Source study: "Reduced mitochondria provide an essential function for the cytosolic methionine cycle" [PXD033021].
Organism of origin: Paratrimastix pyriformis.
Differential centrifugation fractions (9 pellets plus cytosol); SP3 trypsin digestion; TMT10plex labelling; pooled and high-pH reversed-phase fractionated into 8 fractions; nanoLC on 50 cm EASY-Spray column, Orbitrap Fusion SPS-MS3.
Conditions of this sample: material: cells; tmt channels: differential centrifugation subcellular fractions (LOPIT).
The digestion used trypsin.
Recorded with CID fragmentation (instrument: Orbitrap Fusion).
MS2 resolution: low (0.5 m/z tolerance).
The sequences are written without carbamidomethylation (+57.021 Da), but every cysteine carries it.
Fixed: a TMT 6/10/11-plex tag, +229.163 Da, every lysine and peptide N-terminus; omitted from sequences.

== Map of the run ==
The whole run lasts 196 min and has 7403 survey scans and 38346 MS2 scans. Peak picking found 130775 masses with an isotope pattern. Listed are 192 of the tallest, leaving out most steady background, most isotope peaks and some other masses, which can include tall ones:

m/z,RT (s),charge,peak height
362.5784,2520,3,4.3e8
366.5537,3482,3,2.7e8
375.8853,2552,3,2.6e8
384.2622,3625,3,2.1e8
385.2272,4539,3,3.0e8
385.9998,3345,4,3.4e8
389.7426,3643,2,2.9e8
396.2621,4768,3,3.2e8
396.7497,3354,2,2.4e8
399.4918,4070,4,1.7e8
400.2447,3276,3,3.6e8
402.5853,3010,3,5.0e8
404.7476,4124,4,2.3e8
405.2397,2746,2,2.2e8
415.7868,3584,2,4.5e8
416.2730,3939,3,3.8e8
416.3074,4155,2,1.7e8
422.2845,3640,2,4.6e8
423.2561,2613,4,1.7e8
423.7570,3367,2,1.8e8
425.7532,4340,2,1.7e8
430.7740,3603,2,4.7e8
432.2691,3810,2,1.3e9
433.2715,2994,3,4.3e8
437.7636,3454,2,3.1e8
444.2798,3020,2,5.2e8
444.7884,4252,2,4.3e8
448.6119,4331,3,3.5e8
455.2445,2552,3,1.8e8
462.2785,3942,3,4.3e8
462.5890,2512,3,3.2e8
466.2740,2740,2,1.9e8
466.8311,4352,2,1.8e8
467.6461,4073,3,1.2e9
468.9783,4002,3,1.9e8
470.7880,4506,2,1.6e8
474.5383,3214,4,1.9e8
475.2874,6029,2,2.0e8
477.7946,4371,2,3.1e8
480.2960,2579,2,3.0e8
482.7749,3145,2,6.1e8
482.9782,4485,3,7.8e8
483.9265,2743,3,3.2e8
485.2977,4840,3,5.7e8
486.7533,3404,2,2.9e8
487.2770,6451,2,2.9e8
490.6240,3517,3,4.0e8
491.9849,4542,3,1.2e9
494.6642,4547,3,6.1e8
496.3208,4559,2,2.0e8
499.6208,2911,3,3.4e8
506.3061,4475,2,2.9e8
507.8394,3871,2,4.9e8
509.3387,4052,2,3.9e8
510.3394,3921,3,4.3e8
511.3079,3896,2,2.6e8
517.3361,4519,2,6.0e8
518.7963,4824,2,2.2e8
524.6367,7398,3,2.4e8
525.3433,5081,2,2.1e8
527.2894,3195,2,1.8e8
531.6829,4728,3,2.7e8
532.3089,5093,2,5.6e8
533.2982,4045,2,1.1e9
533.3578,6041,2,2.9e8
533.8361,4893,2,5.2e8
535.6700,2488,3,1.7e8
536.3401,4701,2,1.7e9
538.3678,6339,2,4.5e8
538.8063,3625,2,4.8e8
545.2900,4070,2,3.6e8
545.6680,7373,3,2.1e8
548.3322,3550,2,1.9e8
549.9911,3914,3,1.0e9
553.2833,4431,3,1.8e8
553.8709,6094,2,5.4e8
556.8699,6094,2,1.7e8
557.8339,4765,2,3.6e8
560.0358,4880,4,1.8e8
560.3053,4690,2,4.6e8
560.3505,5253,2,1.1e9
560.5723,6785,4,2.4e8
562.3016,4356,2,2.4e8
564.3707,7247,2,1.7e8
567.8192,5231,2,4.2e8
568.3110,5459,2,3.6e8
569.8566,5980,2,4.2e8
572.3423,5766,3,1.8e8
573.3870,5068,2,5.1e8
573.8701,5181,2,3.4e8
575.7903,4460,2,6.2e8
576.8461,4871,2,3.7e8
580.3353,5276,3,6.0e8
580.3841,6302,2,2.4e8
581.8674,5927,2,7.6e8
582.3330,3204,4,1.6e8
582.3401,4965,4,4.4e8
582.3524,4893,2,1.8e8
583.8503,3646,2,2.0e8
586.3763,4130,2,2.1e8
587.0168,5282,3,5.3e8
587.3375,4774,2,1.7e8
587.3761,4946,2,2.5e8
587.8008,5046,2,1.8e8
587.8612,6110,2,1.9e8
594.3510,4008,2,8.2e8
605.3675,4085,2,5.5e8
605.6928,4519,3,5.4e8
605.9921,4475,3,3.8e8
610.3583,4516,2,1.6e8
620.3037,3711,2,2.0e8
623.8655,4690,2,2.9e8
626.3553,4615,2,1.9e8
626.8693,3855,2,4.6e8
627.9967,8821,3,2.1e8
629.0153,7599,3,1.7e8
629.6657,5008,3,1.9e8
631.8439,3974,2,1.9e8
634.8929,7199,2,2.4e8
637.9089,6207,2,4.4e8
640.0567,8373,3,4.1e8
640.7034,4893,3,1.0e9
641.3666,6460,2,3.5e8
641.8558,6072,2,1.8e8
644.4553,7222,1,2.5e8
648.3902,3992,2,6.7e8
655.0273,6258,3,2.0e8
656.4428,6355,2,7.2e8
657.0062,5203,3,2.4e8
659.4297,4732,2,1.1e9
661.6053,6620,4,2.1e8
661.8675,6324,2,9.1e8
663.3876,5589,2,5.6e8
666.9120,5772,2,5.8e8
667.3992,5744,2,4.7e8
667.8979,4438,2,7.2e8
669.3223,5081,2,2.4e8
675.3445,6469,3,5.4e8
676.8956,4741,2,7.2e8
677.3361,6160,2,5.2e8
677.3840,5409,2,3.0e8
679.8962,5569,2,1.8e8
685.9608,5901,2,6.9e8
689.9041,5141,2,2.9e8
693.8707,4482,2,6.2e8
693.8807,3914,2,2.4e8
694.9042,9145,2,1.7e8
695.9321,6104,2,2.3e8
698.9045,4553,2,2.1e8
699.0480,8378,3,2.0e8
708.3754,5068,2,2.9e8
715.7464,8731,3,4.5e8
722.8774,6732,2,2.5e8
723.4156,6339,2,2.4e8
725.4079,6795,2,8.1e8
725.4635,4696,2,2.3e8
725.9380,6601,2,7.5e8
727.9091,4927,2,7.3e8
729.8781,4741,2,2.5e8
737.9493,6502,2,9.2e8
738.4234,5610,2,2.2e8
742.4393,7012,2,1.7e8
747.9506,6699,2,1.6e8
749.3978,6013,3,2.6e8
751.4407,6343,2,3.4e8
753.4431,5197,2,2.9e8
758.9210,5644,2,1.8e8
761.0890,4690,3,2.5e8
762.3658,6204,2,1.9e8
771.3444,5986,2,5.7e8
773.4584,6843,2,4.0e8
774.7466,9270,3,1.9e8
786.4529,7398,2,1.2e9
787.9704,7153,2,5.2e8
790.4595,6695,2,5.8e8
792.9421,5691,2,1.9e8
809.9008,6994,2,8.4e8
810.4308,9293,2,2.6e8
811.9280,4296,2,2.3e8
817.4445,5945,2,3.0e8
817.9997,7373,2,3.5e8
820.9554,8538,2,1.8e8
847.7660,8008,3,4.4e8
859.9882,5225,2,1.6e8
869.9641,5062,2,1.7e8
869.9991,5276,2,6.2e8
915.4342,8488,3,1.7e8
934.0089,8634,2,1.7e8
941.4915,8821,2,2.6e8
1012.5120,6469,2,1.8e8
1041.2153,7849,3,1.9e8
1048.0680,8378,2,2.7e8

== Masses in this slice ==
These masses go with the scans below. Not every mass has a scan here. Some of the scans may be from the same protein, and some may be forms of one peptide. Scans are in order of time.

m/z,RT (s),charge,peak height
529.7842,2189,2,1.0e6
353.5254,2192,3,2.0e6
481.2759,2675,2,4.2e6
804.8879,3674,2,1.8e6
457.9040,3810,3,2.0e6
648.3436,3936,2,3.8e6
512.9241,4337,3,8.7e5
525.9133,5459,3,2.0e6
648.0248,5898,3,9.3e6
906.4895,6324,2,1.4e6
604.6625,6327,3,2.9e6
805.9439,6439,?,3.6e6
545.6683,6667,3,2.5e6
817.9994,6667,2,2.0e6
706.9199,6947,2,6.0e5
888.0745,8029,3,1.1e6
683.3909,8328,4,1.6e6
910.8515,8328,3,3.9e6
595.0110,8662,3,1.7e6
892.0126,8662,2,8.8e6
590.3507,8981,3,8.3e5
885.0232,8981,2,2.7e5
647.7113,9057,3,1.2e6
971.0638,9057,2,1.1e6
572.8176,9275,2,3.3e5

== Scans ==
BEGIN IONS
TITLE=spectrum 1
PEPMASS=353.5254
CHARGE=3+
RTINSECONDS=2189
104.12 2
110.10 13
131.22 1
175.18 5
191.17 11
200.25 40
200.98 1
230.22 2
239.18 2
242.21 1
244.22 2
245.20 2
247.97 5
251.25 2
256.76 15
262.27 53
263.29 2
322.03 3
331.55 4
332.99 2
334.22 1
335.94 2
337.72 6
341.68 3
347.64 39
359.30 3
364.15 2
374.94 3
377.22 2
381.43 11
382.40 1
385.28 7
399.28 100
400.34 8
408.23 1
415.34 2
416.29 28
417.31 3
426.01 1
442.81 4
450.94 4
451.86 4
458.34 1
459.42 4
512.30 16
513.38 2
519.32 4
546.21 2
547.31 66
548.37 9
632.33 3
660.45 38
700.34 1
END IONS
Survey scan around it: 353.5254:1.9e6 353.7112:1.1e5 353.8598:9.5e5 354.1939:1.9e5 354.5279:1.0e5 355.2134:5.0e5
Peak labels: y1 (175.18), y2 (262.27), y3 (399.28), y3^2 (200.25), y4 (512.30), y4^2 (256.76), b1 (359.30), b2 (416.29), b3 (547.31), b4 (660.45), b6^2 (442.81), y2-H2O (244.22), a3 (519.32), precursor-H2O^3 (347.64), imm M (104.12), imm H (110.10), y3+i (400.34), b2+i (417.31), y4+i (513.38), b3+i (548.37)
Candidates:
* EGMLHSR [0.99]
Protein: Dolichyl-phosphate beta-glucosyltransferase (PAPYR_7761, A0ABQ8UEY8)

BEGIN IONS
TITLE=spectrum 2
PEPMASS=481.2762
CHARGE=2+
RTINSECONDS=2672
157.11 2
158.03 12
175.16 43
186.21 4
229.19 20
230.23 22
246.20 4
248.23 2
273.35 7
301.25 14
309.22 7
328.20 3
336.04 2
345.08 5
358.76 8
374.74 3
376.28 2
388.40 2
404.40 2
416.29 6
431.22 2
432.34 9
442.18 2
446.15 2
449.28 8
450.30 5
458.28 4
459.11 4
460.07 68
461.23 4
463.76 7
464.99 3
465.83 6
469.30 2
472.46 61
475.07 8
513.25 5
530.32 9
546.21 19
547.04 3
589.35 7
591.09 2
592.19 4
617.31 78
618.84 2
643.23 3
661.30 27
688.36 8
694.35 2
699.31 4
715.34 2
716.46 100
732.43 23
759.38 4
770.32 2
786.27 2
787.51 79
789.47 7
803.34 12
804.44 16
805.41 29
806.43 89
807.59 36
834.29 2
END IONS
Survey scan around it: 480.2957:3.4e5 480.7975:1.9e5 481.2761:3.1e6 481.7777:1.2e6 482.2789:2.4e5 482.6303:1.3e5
Peak labels: y1 (175.16), y2 (246.20), y4 (416.29), y5 (530.32), y6 (661.30), b1 (301.25), b2 (432.34), b3 (546.21), b4 (617.31), b5 (716.46), b6 (787.51), y1-H2O (157.11), y1-NH3 (158.03), y2-NH3 (229.19), y3-NH3 (328.20), y5-NH3 (513.25), a1 (273.35), a4 (589.35), precursor-H2O^2 (472.46), b3+i (547.04)
Candidates:
* AMNAVAR [0.99]
Protein: dihydropyrimidinase (PAPYR_8362, A0ABQ8UDF3)

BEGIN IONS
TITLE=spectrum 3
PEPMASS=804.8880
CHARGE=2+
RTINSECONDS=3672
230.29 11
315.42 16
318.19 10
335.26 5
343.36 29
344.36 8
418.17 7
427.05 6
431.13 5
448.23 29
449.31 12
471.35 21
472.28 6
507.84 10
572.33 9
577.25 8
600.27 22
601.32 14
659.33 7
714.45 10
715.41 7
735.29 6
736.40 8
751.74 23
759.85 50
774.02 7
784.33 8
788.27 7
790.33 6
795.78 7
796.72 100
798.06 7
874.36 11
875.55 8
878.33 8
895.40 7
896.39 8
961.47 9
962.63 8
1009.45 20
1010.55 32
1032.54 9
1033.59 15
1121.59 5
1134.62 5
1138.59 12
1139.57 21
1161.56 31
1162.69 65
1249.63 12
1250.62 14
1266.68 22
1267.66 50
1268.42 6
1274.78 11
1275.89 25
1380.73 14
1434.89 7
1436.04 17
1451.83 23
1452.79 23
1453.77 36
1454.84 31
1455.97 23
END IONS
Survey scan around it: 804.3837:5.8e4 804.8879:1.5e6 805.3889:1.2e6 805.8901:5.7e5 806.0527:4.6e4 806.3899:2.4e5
Peak labels: y2 (335.26), y3 (448.23), y4 (577.25), y6 (735.29), y7 (895.40), y8 (1009.45), y9 (1138.59), y10 (1266.68), b1 (343.36), b2 (471.35), b3 (600.27), b4 (714.45), b5 (874.36), b6 (961.47), b7 (1032.54), b8 (1161.56), b9 (1274.78), y2-NH3 (318.19), y7-NH3 (878.33), y9-NH3 (1121.59), a1 (315.42), a3 (572.33), precursor-NH3^2 (796.72), b2+i (472.28)
Candidates:
* IQENCSAEICR [0.99]
Protein: Adenylate kinase isoenzyme 6 homolog (PAPYR_4029, A0ABQ8UL72)

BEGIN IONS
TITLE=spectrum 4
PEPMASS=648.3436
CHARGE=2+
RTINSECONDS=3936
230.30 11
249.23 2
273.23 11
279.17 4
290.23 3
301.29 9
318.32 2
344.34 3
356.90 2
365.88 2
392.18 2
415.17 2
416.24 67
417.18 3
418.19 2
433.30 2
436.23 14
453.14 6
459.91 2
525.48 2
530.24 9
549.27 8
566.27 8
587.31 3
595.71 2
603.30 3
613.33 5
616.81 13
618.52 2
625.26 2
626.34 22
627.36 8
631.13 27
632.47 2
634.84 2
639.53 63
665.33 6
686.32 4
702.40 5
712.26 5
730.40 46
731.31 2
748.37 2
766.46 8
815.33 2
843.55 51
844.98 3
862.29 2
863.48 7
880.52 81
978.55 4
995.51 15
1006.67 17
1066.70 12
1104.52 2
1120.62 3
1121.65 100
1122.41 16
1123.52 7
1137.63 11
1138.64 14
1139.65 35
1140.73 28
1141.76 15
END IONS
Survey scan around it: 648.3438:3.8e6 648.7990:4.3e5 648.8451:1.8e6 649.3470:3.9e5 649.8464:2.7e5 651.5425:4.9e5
Peak labels: y2 (290.23), y3 (453.14), y4 (566.27), y5 (665.33), y6 (766.46), y7 (880.52), y8 (995.51), b1 (301.29), b2 (416.24), b3 (530.24), b5 (730.40), b6 (843.55), b7 (1006.67), b8 (1121.65), y3-NH3 (436.23), y4-NH3 (549.27), y7-NH3 (863.48), b4-H2O (613.33), a1 (273.23), a4 (603.30), a5 (702.40), precursor-H2O^2 (639.53), b2+i (417.18), b5+i (731.31)
Candidates:
* ADNTVLYDR [0.99]
Protein: Adenylate kinase isoenzyme 6 homolog (PAPYR_4029, A0ABQ8UL72)

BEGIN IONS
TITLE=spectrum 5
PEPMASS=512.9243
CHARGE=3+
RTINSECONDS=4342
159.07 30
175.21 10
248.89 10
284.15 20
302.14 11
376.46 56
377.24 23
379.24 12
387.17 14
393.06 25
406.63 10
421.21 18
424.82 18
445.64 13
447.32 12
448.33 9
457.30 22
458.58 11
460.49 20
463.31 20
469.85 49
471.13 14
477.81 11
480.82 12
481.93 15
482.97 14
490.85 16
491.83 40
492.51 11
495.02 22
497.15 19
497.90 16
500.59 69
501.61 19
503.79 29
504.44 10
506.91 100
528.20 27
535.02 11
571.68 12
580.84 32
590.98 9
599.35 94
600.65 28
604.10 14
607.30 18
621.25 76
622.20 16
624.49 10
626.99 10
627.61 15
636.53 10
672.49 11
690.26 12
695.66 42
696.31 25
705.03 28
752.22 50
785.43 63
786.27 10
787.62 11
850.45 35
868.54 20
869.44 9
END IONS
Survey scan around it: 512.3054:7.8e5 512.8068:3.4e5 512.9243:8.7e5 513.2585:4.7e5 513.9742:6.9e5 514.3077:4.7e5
Peak labels: y2 (284.15), y3 (421.21), y5 (621.25), y6 (752.22), y6^2 (376.46), y7^2 (469.85), b4 (599.35), b5 (785.43), b10^2 (695.66), precursor-H2O^3 (506.91), imm W (159.07), y5+i (622.20), b5+i (786.27)
Candidates:
* QIGAWMEAHHQ [0.99]
Protein: Adenylate kinase isoenzyme 6 homolog (PAPYR_4029, A0ABQ8UL72)

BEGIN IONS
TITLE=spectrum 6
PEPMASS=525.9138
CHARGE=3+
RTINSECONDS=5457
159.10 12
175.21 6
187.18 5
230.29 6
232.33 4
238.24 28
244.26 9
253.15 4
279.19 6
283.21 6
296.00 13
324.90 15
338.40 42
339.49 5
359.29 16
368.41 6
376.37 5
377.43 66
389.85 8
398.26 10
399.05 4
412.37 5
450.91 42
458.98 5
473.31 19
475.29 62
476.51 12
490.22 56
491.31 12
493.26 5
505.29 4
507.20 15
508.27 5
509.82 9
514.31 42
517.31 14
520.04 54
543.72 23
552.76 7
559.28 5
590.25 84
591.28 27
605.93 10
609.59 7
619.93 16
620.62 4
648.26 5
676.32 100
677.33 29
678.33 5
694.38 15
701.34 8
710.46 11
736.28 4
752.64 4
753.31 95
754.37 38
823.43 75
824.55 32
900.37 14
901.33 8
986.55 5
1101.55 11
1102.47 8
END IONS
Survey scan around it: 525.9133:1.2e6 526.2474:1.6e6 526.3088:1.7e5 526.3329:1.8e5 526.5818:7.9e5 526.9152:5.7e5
Peak labels: y1 (175.21), y3 (475.29), y3^2 (238.24), y4 (590.25), y4^2 (296.00), y5 (753.31), y5^2 (377.43), y6 (900.37), y6^2 (450.91), y7^2 (543.72), b1 (359.29), b2 (490.22), b3 (676.32), b4 (823.43), b4^2 (412.37), b5 (986.55), b6 (1101.55), b7^2 (619.93), b8^2 (701.34), y5-NH3 (736.28), a3 (648.26), precursor-H2O^3 (520.04), imm W (159.10), b2+i (491.31), y4+i (591.28), b3+i (677.33), y5+i (754.37), b4+i (824.55), y6+i (901.33), b6+i (1102.47)
Candidates:
* EMWFYDHYR [0.99]
Protein: Cullin N-terminal domain-containing protein (PAPYR_2819, A0ABQ8USA0)

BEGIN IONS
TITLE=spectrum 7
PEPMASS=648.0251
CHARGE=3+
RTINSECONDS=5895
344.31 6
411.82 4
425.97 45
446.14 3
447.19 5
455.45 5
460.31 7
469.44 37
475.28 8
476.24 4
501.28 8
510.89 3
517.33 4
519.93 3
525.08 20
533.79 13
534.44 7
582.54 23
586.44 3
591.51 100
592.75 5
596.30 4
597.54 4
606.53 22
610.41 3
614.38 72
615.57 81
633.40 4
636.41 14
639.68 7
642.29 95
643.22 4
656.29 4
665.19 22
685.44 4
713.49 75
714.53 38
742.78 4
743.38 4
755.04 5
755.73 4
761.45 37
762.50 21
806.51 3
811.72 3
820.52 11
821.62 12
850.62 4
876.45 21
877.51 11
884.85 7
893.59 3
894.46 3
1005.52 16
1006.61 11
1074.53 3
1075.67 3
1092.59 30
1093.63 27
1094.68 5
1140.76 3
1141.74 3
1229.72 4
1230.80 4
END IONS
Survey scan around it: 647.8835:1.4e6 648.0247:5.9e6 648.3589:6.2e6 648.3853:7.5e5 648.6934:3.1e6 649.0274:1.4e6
Peak labels: y4 (517.33), y6 (761.45), y7 (876.45), y8 (1005.52), y9 (1092.59), y10 (1229.72), y10^2 (615.57), b3 (501.28), b6 (850.62), b6^2 (425.97), b7^2 (469.44), b8^2 (533.79), b9^2 (591.51), b13^2 (820.52), y9-H2O (1074.53), y10-H2O^2 (606.53), b7-H2O^2 (460.31), b8-H2O^2 (525.08), b9-H2O^2 (582.54), a4 (586.44), y5 or b4 (614.38), y11^2 or b10^2 (665.19), b5 or b11^2 (713.49), precursor-H2O^3 (642.29), y6+i (762.50), y7+i (877.51), y8+i (1006.61), y10+i (1230.80)
Candidates:
* GLTIVHSEDFPTIQR [0.99]
Protein: dihydropyrimidinase (PAPYR_8362, A0ABQ8UDF3)

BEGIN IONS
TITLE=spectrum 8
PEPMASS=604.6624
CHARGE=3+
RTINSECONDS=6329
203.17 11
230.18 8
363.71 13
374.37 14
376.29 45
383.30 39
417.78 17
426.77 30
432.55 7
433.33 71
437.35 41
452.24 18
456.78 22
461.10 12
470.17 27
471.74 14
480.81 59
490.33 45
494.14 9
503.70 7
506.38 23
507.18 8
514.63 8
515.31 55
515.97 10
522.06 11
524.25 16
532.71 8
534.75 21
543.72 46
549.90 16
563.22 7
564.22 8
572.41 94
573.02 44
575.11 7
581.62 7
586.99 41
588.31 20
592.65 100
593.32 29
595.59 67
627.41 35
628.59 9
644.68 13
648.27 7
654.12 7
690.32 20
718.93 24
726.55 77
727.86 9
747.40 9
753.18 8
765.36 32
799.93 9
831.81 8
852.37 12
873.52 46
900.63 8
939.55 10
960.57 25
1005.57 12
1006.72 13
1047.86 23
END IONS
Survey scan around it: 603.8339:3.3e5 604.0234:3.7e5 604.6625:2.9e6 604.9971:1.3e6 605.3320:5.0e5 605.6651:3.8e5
Peak labels: y1 (376.29), y2 (433.33), y3 (490.33), y5 (765.36), y5^2 (383.30), y6 (852.37), y6^2 (426.77), y7 (939.55), y7^2 (470.17), y8^2 (543.72), y9^2 (593.32), b4 (627.41), b5 (726.55), b6 (873.52), b6^2 (437.35), b7 (960.57), b7^2 (480.81), b8^2 (524.25), b11^2 (690.32), b12^2 (718.93), y4-NH3 (588.31), y5-H2O (747.40), y6-H2O^2 (417.78), y8-H2O^2 (534.75), b8-H2O^2 (515.31), b9-H2O^2 (595.59), b4+i (628.59)
Candidates:
* LQGVVFSSCN[+0.9840]GGK [0.99]
Protein: Cullin N-terminal domain-containing protein (PAPYR_2819, A0ABQ8USA0)

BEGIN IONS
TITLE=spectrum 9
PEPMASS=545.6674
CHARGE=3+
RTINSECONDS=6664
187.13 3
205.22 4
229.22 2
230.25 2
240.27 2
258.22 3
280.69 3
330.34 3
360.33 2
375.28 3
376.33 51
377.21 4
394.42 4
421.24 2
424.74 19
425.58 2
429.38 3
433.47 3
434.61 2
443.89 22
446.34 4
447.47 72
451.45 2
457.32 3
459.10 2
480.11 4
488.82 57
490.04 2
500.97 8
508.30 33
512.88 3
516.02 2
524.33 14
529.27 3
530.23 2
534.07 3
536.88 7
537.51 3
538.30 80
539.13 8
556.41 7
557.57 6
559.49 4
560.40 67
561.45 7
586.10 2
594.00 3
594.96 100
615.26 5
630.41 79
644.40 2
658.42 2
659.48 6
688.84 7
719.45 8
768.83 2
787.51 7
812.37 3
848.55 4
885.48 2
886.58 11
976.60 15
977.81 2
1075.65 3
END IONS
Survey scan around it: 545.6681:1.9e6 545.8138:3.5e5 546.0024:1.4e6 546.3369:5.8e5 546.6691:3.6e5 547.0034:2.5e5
Peak labels: y1 (376.33), y2 (447.47), y3 (560.40), y3^2 (280.69), y4 (659.48), y4^2 (330.34), y5 (787.51), y5^2 (394.42), b4 (556.41), b5 (719.45), b5^2 (360.33), b6 (848.55), b6^2 (424.74), b7 (976.60), b7^2 (488.82), b8 (1075.65), b8^2 (538.30), b9^2 (594.96), b10^2 (630.41), y2-H2O (429.38), y1+i (377.21), y3+i (561.45)
Candidates:
* AAALYEQVIAK [0.99]
Protein: Uncharacterized protein (PAPYR_3548, A0ABQ8UNZ8)

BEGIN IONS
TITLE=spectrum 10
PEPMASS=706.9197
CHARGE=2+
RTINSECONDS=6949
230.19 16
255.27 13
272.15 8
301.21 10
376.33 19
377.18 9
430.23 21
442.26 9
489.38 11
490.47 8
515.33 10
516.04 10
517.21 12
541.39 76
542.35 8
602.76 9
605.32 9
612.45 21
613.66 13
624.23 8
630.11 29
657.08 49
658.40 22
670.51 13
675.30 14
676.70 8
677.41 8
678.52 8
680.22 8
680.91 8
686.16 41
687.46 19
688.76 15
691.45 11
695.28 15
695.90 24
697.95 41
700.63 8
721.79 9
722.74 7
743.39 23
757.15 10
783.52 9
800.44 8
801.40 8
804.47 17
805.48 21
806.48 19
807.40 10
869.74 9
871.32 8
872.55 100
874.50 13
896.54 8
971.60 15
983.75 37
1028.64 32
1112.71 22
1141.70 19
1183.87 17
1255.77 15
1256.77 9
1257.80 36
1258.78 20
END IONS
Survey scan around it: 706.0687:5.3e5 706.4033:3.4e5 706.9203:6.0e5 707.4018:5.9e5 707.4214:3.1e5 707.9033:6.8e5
Peak labels: y2 (272.15), y4 (442.26), y5 (541.39), y6 (670.51), y7 (783.52), y8 (896.54), y9 (983.75), y10 (1112.71), b1 (301.21), b2 (430.23), b3 (517.21), b5 (743.39), b6 (872.55), b7 (971.60), b8 (1028.64), b9 (1141.70), b4-H2O (612.45), a3 (489.38), precursor-H2O^2 (697.95), y5+i (542.35)
Candidates:
* AESLLEVGIPR [0.99]
Protein: Uroporphyrinogen-III synthase (PAPYR_9545, A0ABQ8UAR6)

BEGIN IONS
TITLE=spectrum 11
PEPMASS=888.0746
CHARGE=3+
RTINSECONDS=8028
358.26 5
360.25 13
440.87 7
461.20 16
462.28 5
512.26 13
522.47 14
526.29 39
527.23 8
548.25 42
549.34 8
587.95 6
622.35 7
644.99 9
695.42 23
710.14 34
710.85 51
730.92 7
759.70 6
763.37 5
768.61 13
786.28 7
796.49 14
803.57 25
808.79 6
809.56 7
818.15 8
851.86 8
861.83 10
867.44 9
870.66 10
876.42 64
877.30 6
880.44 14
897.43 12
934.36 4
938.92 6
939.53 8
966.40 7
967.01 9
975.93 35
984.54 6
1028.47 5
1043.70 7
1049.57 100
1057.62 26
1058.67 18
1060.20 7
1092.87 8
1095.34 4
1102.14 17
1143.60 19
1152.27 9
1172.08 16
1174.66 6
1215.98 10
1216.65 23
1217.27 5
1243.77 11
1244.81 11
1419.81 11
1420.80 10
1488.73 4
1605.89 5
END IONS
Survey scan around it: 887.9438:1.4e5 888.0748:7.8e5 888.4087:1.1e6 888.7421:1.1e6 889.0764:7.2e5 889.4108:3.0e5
Peak labels: y4 (360.25), y5 (461.20), y6 (548.25), y7 (695.42), y8 (796.49), y9 (897.43), y10 (1057.62), y11 (1243.77), y11^2 (622.35), y13 (1488.73), b2 (358.26), b4 (526.29), b7 (809.56), b9 (1043.70), b9^2 (522.47), b10 (1174.66), b11^2 (644.99), b12 (1419.81), b12^2 (710.14), b13 (1605.89), b13^2 (803.57), b16^2 (984.54), b19^2 (1152.27), b21^2 (1215.98), y19-H2O^2 (1060.20), b8 or y9-NH3 (880.44), y5+i (462.28), b4+i (527.23), y6+i (549.34), y10+i (1058.67), b12+i (1420.80)
Candidates:
* GAPAPGEAYMNMWCTTFSTGAGR [0.99]
Protein: Uroporphyrinogen-III synthase (PAPYR_9545, A0ABQ8UAR6)

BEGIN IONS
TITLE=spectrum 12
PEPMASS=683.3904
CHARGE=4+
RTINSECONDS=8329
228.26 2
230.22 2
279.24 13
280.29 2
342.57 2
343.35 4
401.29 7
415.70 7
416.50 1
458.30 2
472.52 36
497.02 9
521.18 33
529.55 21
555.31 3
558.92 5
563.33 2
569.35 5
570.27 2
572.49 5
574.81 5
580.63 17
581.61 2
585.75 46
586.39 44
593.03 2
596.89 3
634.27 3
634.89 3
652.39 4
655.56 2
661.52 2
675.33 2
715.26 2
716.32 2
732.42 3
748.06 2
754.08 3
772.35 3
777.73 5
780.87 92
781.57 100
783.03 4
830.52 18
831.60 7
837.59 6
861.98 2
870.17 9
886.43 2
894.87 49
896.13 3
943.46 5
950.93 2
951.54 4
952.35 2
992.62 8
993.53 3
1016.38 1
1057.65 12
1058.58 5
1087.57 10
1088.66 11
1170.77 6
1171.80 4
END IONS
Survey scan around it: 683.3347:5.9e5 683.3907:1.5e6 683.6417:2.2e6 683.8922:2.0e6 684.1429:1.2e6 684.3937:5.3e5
Peak labels: y3 (401.29), y8 (992.62), y8^2 (497.02), y11^2 (780.87), y11^3 (521.18), y12^2 (837.59), y13^2 (894.87), y16^2 (1088.66), b1 (343.35), b3 (555.31), b5 (830.52), b7 (1057.65), b7^2 (529.55), b8 (1170.77), b11^2 (870.17), y4 or b6^2 (472.52), b5+i (831.60), y8+i (993.53), b7+i (1058.58), b8+i (1171.80)
Candidates:
* IPDQFINIPNKPYFLAPER [0.99]
Protein: DUF1648 domain-containing protein (PAPYR_7322, A0ABQ8UGH6)

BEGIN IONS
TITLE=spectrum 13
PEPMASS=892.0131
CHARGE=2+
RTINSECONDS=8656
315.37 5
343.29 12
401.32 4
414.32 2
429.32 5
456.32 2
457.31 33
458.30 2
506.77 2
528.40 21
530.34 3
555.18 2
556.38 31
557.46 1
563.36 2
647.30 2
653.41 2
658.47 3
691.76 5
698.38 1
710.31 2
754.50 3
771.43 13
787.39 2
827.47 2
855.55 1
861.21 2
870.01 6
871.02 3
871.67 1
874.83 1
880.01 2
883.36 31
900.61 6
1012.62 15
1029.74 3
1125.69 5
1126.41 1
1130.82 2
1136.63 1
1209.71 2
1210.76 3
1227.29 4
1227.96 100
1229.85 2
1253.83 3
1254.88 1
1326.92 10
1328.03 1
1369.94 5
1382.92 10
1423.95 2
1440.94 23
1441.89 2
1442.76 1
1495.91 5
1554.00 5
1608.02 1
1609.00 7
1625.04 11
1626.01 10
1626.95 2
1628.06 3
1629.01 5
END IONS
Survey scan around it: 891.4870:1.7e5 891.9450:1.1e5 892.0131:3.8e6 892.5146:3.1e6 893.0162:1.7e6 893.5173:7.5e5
Peak labels: y3 (401.32), y4 (530.34), y5 (658.47), y6 (771.43), y7 (900.61), y8 (1029.74), y9 (1130.82), y10 (1227.96), y11 (1326.92), y12 (1440.94), b1 (343.29), b2 (457.31), b3 (556.38), b7 (1012.62), b8 (1125.69), b9 (1253.83), b10 (1382.92), b11 (1495.91), b12 (1609.00), y10-H2O (1209.71), y10-NH3 (1210.76), y12-NH3 (1423.95), a1 (315.37), a2 (429.32), a3 (528.40), precursor-H2O^2 (883.36), b2+i (458.30), b3+i (557.46), b9+i (1254.88), y11+i (1328.03), y12+i (1441.89)
Candidates:
* LNVPTEELQELLR [0.99]
Protein: GDP-Man:Man(3)GlcNAc(2)-PP-Dol alpha-1,2-mannosyltransferase (PAPYR_5396, A0ABQ8UI24)

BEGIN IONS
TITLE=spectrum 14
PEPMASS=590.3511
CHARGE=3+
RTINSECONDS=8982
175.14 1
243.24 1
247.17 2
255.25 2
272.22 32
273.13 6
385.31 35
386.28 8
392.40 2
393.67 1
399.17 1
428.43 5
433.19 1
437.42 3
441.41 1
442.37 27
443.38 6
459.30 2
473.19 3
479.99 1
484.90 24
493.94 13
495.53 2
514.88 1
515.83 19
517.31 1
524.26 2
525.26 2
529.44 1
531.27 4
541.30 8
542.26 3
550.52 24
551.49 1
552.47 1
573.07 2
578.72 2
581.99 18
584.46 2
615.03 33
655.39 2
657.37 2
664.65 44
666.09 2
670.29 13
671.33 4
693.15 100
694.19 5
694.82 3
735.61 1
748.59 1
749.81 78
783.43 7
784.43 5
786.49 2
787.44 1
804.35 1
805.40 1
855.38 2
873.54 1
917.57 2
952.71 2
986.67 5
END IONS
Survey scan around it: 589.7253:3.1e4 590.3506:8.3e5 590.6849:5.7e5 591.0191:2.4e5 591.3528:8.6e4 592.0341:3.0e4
Against scan 10, this peptide measures about 356.21 Da heavier. The peaks in common include scan 10's y2, y4, y5, y6 and y7. Moved by the same mass: that scan's b2 to 786.49 (b6 here).
Peak labels: y2 (272.22), y3 (385.31), y4 (442.37), y5 (541.30), y6 (670.29), y7 (783.43), b3 (473.19), b6 (786.49), b7^2 (437.42), b8 (986.67), b8^2 (493.94), b9^2 (550.52), b10^2 (615.03), b11^2 (664.65), b12^2 (693.15), b13^2 (749.81), b7-H2O^2 (428.43), b8-H2O^2 (484.90), y3+i (386.28), y4+i (443.38), y5+i (542.26), y6+i (671.33), b6+i (787.44)
Candidates:
* ATALAESLLEVGIPR [0.99]
Protein: Uroporphyrinogen-III synthase (PAPYR_9545, A0ABQ8UAR6)

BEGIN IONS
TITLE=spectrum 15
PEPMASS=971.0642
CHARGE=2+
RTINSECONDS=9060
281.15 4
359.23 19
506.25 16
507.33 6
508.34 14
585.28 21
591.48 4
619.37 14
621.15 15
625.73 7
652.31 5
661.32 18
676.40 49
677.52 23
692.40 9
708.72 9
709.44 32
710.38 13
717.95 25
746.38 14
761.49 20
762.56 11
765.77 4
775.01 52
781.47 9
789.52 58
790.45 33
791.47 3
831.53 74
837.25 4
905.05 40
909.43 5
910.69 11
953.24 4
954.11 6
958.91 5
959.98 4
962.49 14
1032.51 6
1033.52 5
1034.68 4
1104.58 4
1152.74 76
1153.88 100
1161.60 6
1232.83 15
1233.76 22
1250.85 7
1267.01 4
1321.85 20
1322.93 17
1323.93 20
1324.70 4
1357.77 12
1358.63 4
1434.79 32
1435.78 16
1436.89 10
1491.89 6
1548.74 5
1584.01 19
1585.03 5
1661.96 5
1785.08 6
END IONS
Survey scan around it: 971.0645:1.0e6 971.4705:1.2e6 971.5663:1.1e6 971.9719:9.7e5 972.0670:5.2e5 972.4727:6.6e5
Peak labels: y7 (709.44), y11 (1152.74), b2 (506.25), b3 (619.37), b4 (676.40), b5 (789.52), b8 (1104.58), b9 (1232.83), y7-NH3 (692.40), a3 (591.48), a5 (761.49), b1 or y3 (359.23), b2+i (507.33), b4+i (677.52), y7+i (710.38), b5+i (790.45)
Candidates:
* EFLGIPFAQPPVGALR [0.99]
Protein: Carboxylesterase family protein (PAPYR_9605, A0ABQ8U7Z7)

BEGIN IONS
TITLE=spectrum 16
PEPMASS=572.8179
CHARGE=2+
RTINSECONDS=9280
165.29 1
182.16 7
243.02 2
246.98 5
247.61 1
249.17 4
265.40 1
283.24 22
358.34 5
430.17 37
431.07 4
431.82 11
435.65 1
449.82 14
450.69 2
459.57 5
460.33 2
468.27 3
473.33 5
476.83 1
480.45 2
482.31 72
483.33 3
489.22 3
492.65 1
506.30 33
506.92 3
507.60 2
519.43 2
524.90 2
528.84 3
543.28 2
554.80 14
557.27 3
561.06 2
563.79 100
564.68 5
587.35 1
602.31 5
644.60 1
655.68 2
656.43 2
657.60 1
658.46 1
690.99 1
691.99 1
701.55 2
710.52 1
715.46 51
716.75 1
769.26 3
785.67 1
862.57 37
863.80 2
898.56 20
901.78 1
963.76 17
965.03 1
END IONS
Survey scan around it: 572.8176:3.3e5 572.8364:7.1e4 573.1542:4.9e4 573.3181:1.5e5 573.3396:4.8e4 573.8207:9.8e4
Peak labels: y1 (182.16), y2 (283.24), y3 (430.17), y4 (543.28), b2 (489.22), b3 (602.31), b4 (715.46), b5 (862.57), b6 (963.76), precursor-H2O^2 (563.79), y3+i (431.07)
Candidates:
* MQLIFTY [0.98]
Protein: dihydropyrimidinase (PAPYR_8362, A0ABQ8UDF3)

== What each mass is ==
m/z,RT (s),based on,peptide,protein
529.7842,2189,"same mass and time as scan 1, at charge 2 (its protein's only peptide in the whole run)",EGMLHSR,Dolichyl-phosphate beta-glucosyltransferase (A0ABQ8UEY8) (rests on one peptide)
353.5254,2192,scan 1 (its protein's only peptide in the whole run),EGMLHSR,Dolichyl-phosphate beta-glucosyltransferase (A0ABQ8UEY8) (rests on one peptide)
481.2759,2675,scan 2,AMNAVAR,dihydropyrimidinase (A0ABQ8UDF3)
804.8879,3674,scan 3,IQENCSAEICR,Adenylate kinase isoenzyme 6 homolog (A0ABQ8UL72)
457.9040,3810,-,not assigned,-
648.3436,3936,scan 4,ADNTVLYDR,Adenylate kinase isoenzyme 6 homolog (A0ABQ8UL72)
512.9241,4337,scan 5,QIGAWMEAHHQ,Adenylate kinase isoenzyme 6 homolog (A0ABQ8UL72)
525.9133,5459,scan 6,EMWFYDHYR,Cullin N-terminal domain-containing protein (A0ABQ8USA0)
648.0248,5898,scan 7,GLTIVHSEDFPTIQR,dihydropyrimidinase (A0ABQ8UDF3)
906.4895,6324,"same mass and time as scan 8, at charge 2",LQGVVFSSCN[+0.9840]GGK,Cullin N-terminal domain-containing protein (A0ABQ8USA0)
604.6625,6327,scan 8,LQGVVFSSCN[+0.9840]GGK,Cullin N-terminal domain-containing protein (A0ABQ8USA0)
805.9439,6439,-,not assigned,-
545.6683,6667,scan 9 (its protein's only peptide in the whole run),AAALYEQVIAK,Uncharacterized protein (A0ABQ8UNZ8) (rests on one peptide)
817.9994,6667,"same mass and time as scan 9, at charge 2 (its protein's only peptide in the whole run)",AAALYEQVIAK,Uncharacterized protein (A0ABQ8UNZ8) (rests on one peptide)
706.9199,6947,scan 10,AESLLEVGIPR,Uroporphyrinogen-III synthase (A0ABQ8UAR6)
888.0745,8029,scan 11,GAPAPGEAYMNMWCTTFSTGAGR,Uroporphyrinogen-III synthase (A0ABQ8UAR6)
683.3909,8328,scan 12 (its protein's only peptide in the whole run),IPDQFINIPNKPYFLAPER,DUF1648 domain-containing protein (A0ABQ8UGH6) (rests on one peptide)
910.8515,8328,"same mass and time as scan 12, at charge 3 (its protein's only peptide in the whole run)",IPDQFINIPNKPYFLAPER,DUF1648 domain-containing protein (A0ABQ8UGH6) (rests on one peptide)
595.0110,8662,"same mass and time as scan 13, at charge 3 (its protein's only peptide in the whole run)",LNVPTEELQELLR,"GDP-Man:Man(3)GlcNAc(2)-PP-Dol alpha-1,2-mannosyltransferase (A0ABQ8UI24) (rests on one peptide)"
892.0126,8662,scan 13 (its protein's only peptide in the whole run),LNVPTEELQELLR,"GDP-Man:Man(3)GlcNAc(2)-PP-Dol alpha-1,2-mannosyltransferase (A0ABQ8UI24) (rests on one peptide)"
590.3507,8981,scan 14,ATALAESLLEVGIPR,Uroporphyrinogen-III synthase (A0ABQ8UAR6)
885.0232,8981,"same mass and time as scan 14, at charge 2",ATALAESLLEVGIPR,Uroporphyrinogen-III synthase (A0ABQ8UAR6)
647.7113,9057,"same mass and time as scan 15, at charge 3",EFLGIPFAQPPVGALR,Carboxylesterase family protein (A0ABQ8U7Z7)
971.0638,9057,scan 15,EFLGIPFAQPPVGALR,Carboxylesterase family protein (A0ABQ8U7Z7)
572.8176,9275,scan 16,MQLIFTY,dihydropyrimidinase (A0ABQ8UDF3)

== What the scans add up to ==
- Scans 2, 7 and 16: 3 peptides of dihydropyrimidinase (PAPYR_8362, A0ABQ8UDF3). These scans cover residues 170-176, 179-193 and 479-485 of its 593 residues.
- Scans 3, 4 and 5: 3 peptides of Adenylate kinase isoenzyme 6 homolog (PAPYR_4029, A0ABQ8UL72). These scans cover residues 98-106, 117-127 and 159-169 of its 169 residues.
- Scans 6 and 8: 2 peptides of Cullin N-terminal domain-containing protein (PAPYR_2819, A0ABQ8USA0). These scans cover residues 54-75 of its 215 residues.
- Scans 10, 11 and 14: 3 peptides of Uroporphyrinogen-III synthase (PAPYR_9545, A0ABQ8UAR6). These scans cover residues 134-156 and 171-185 of its 285 residues.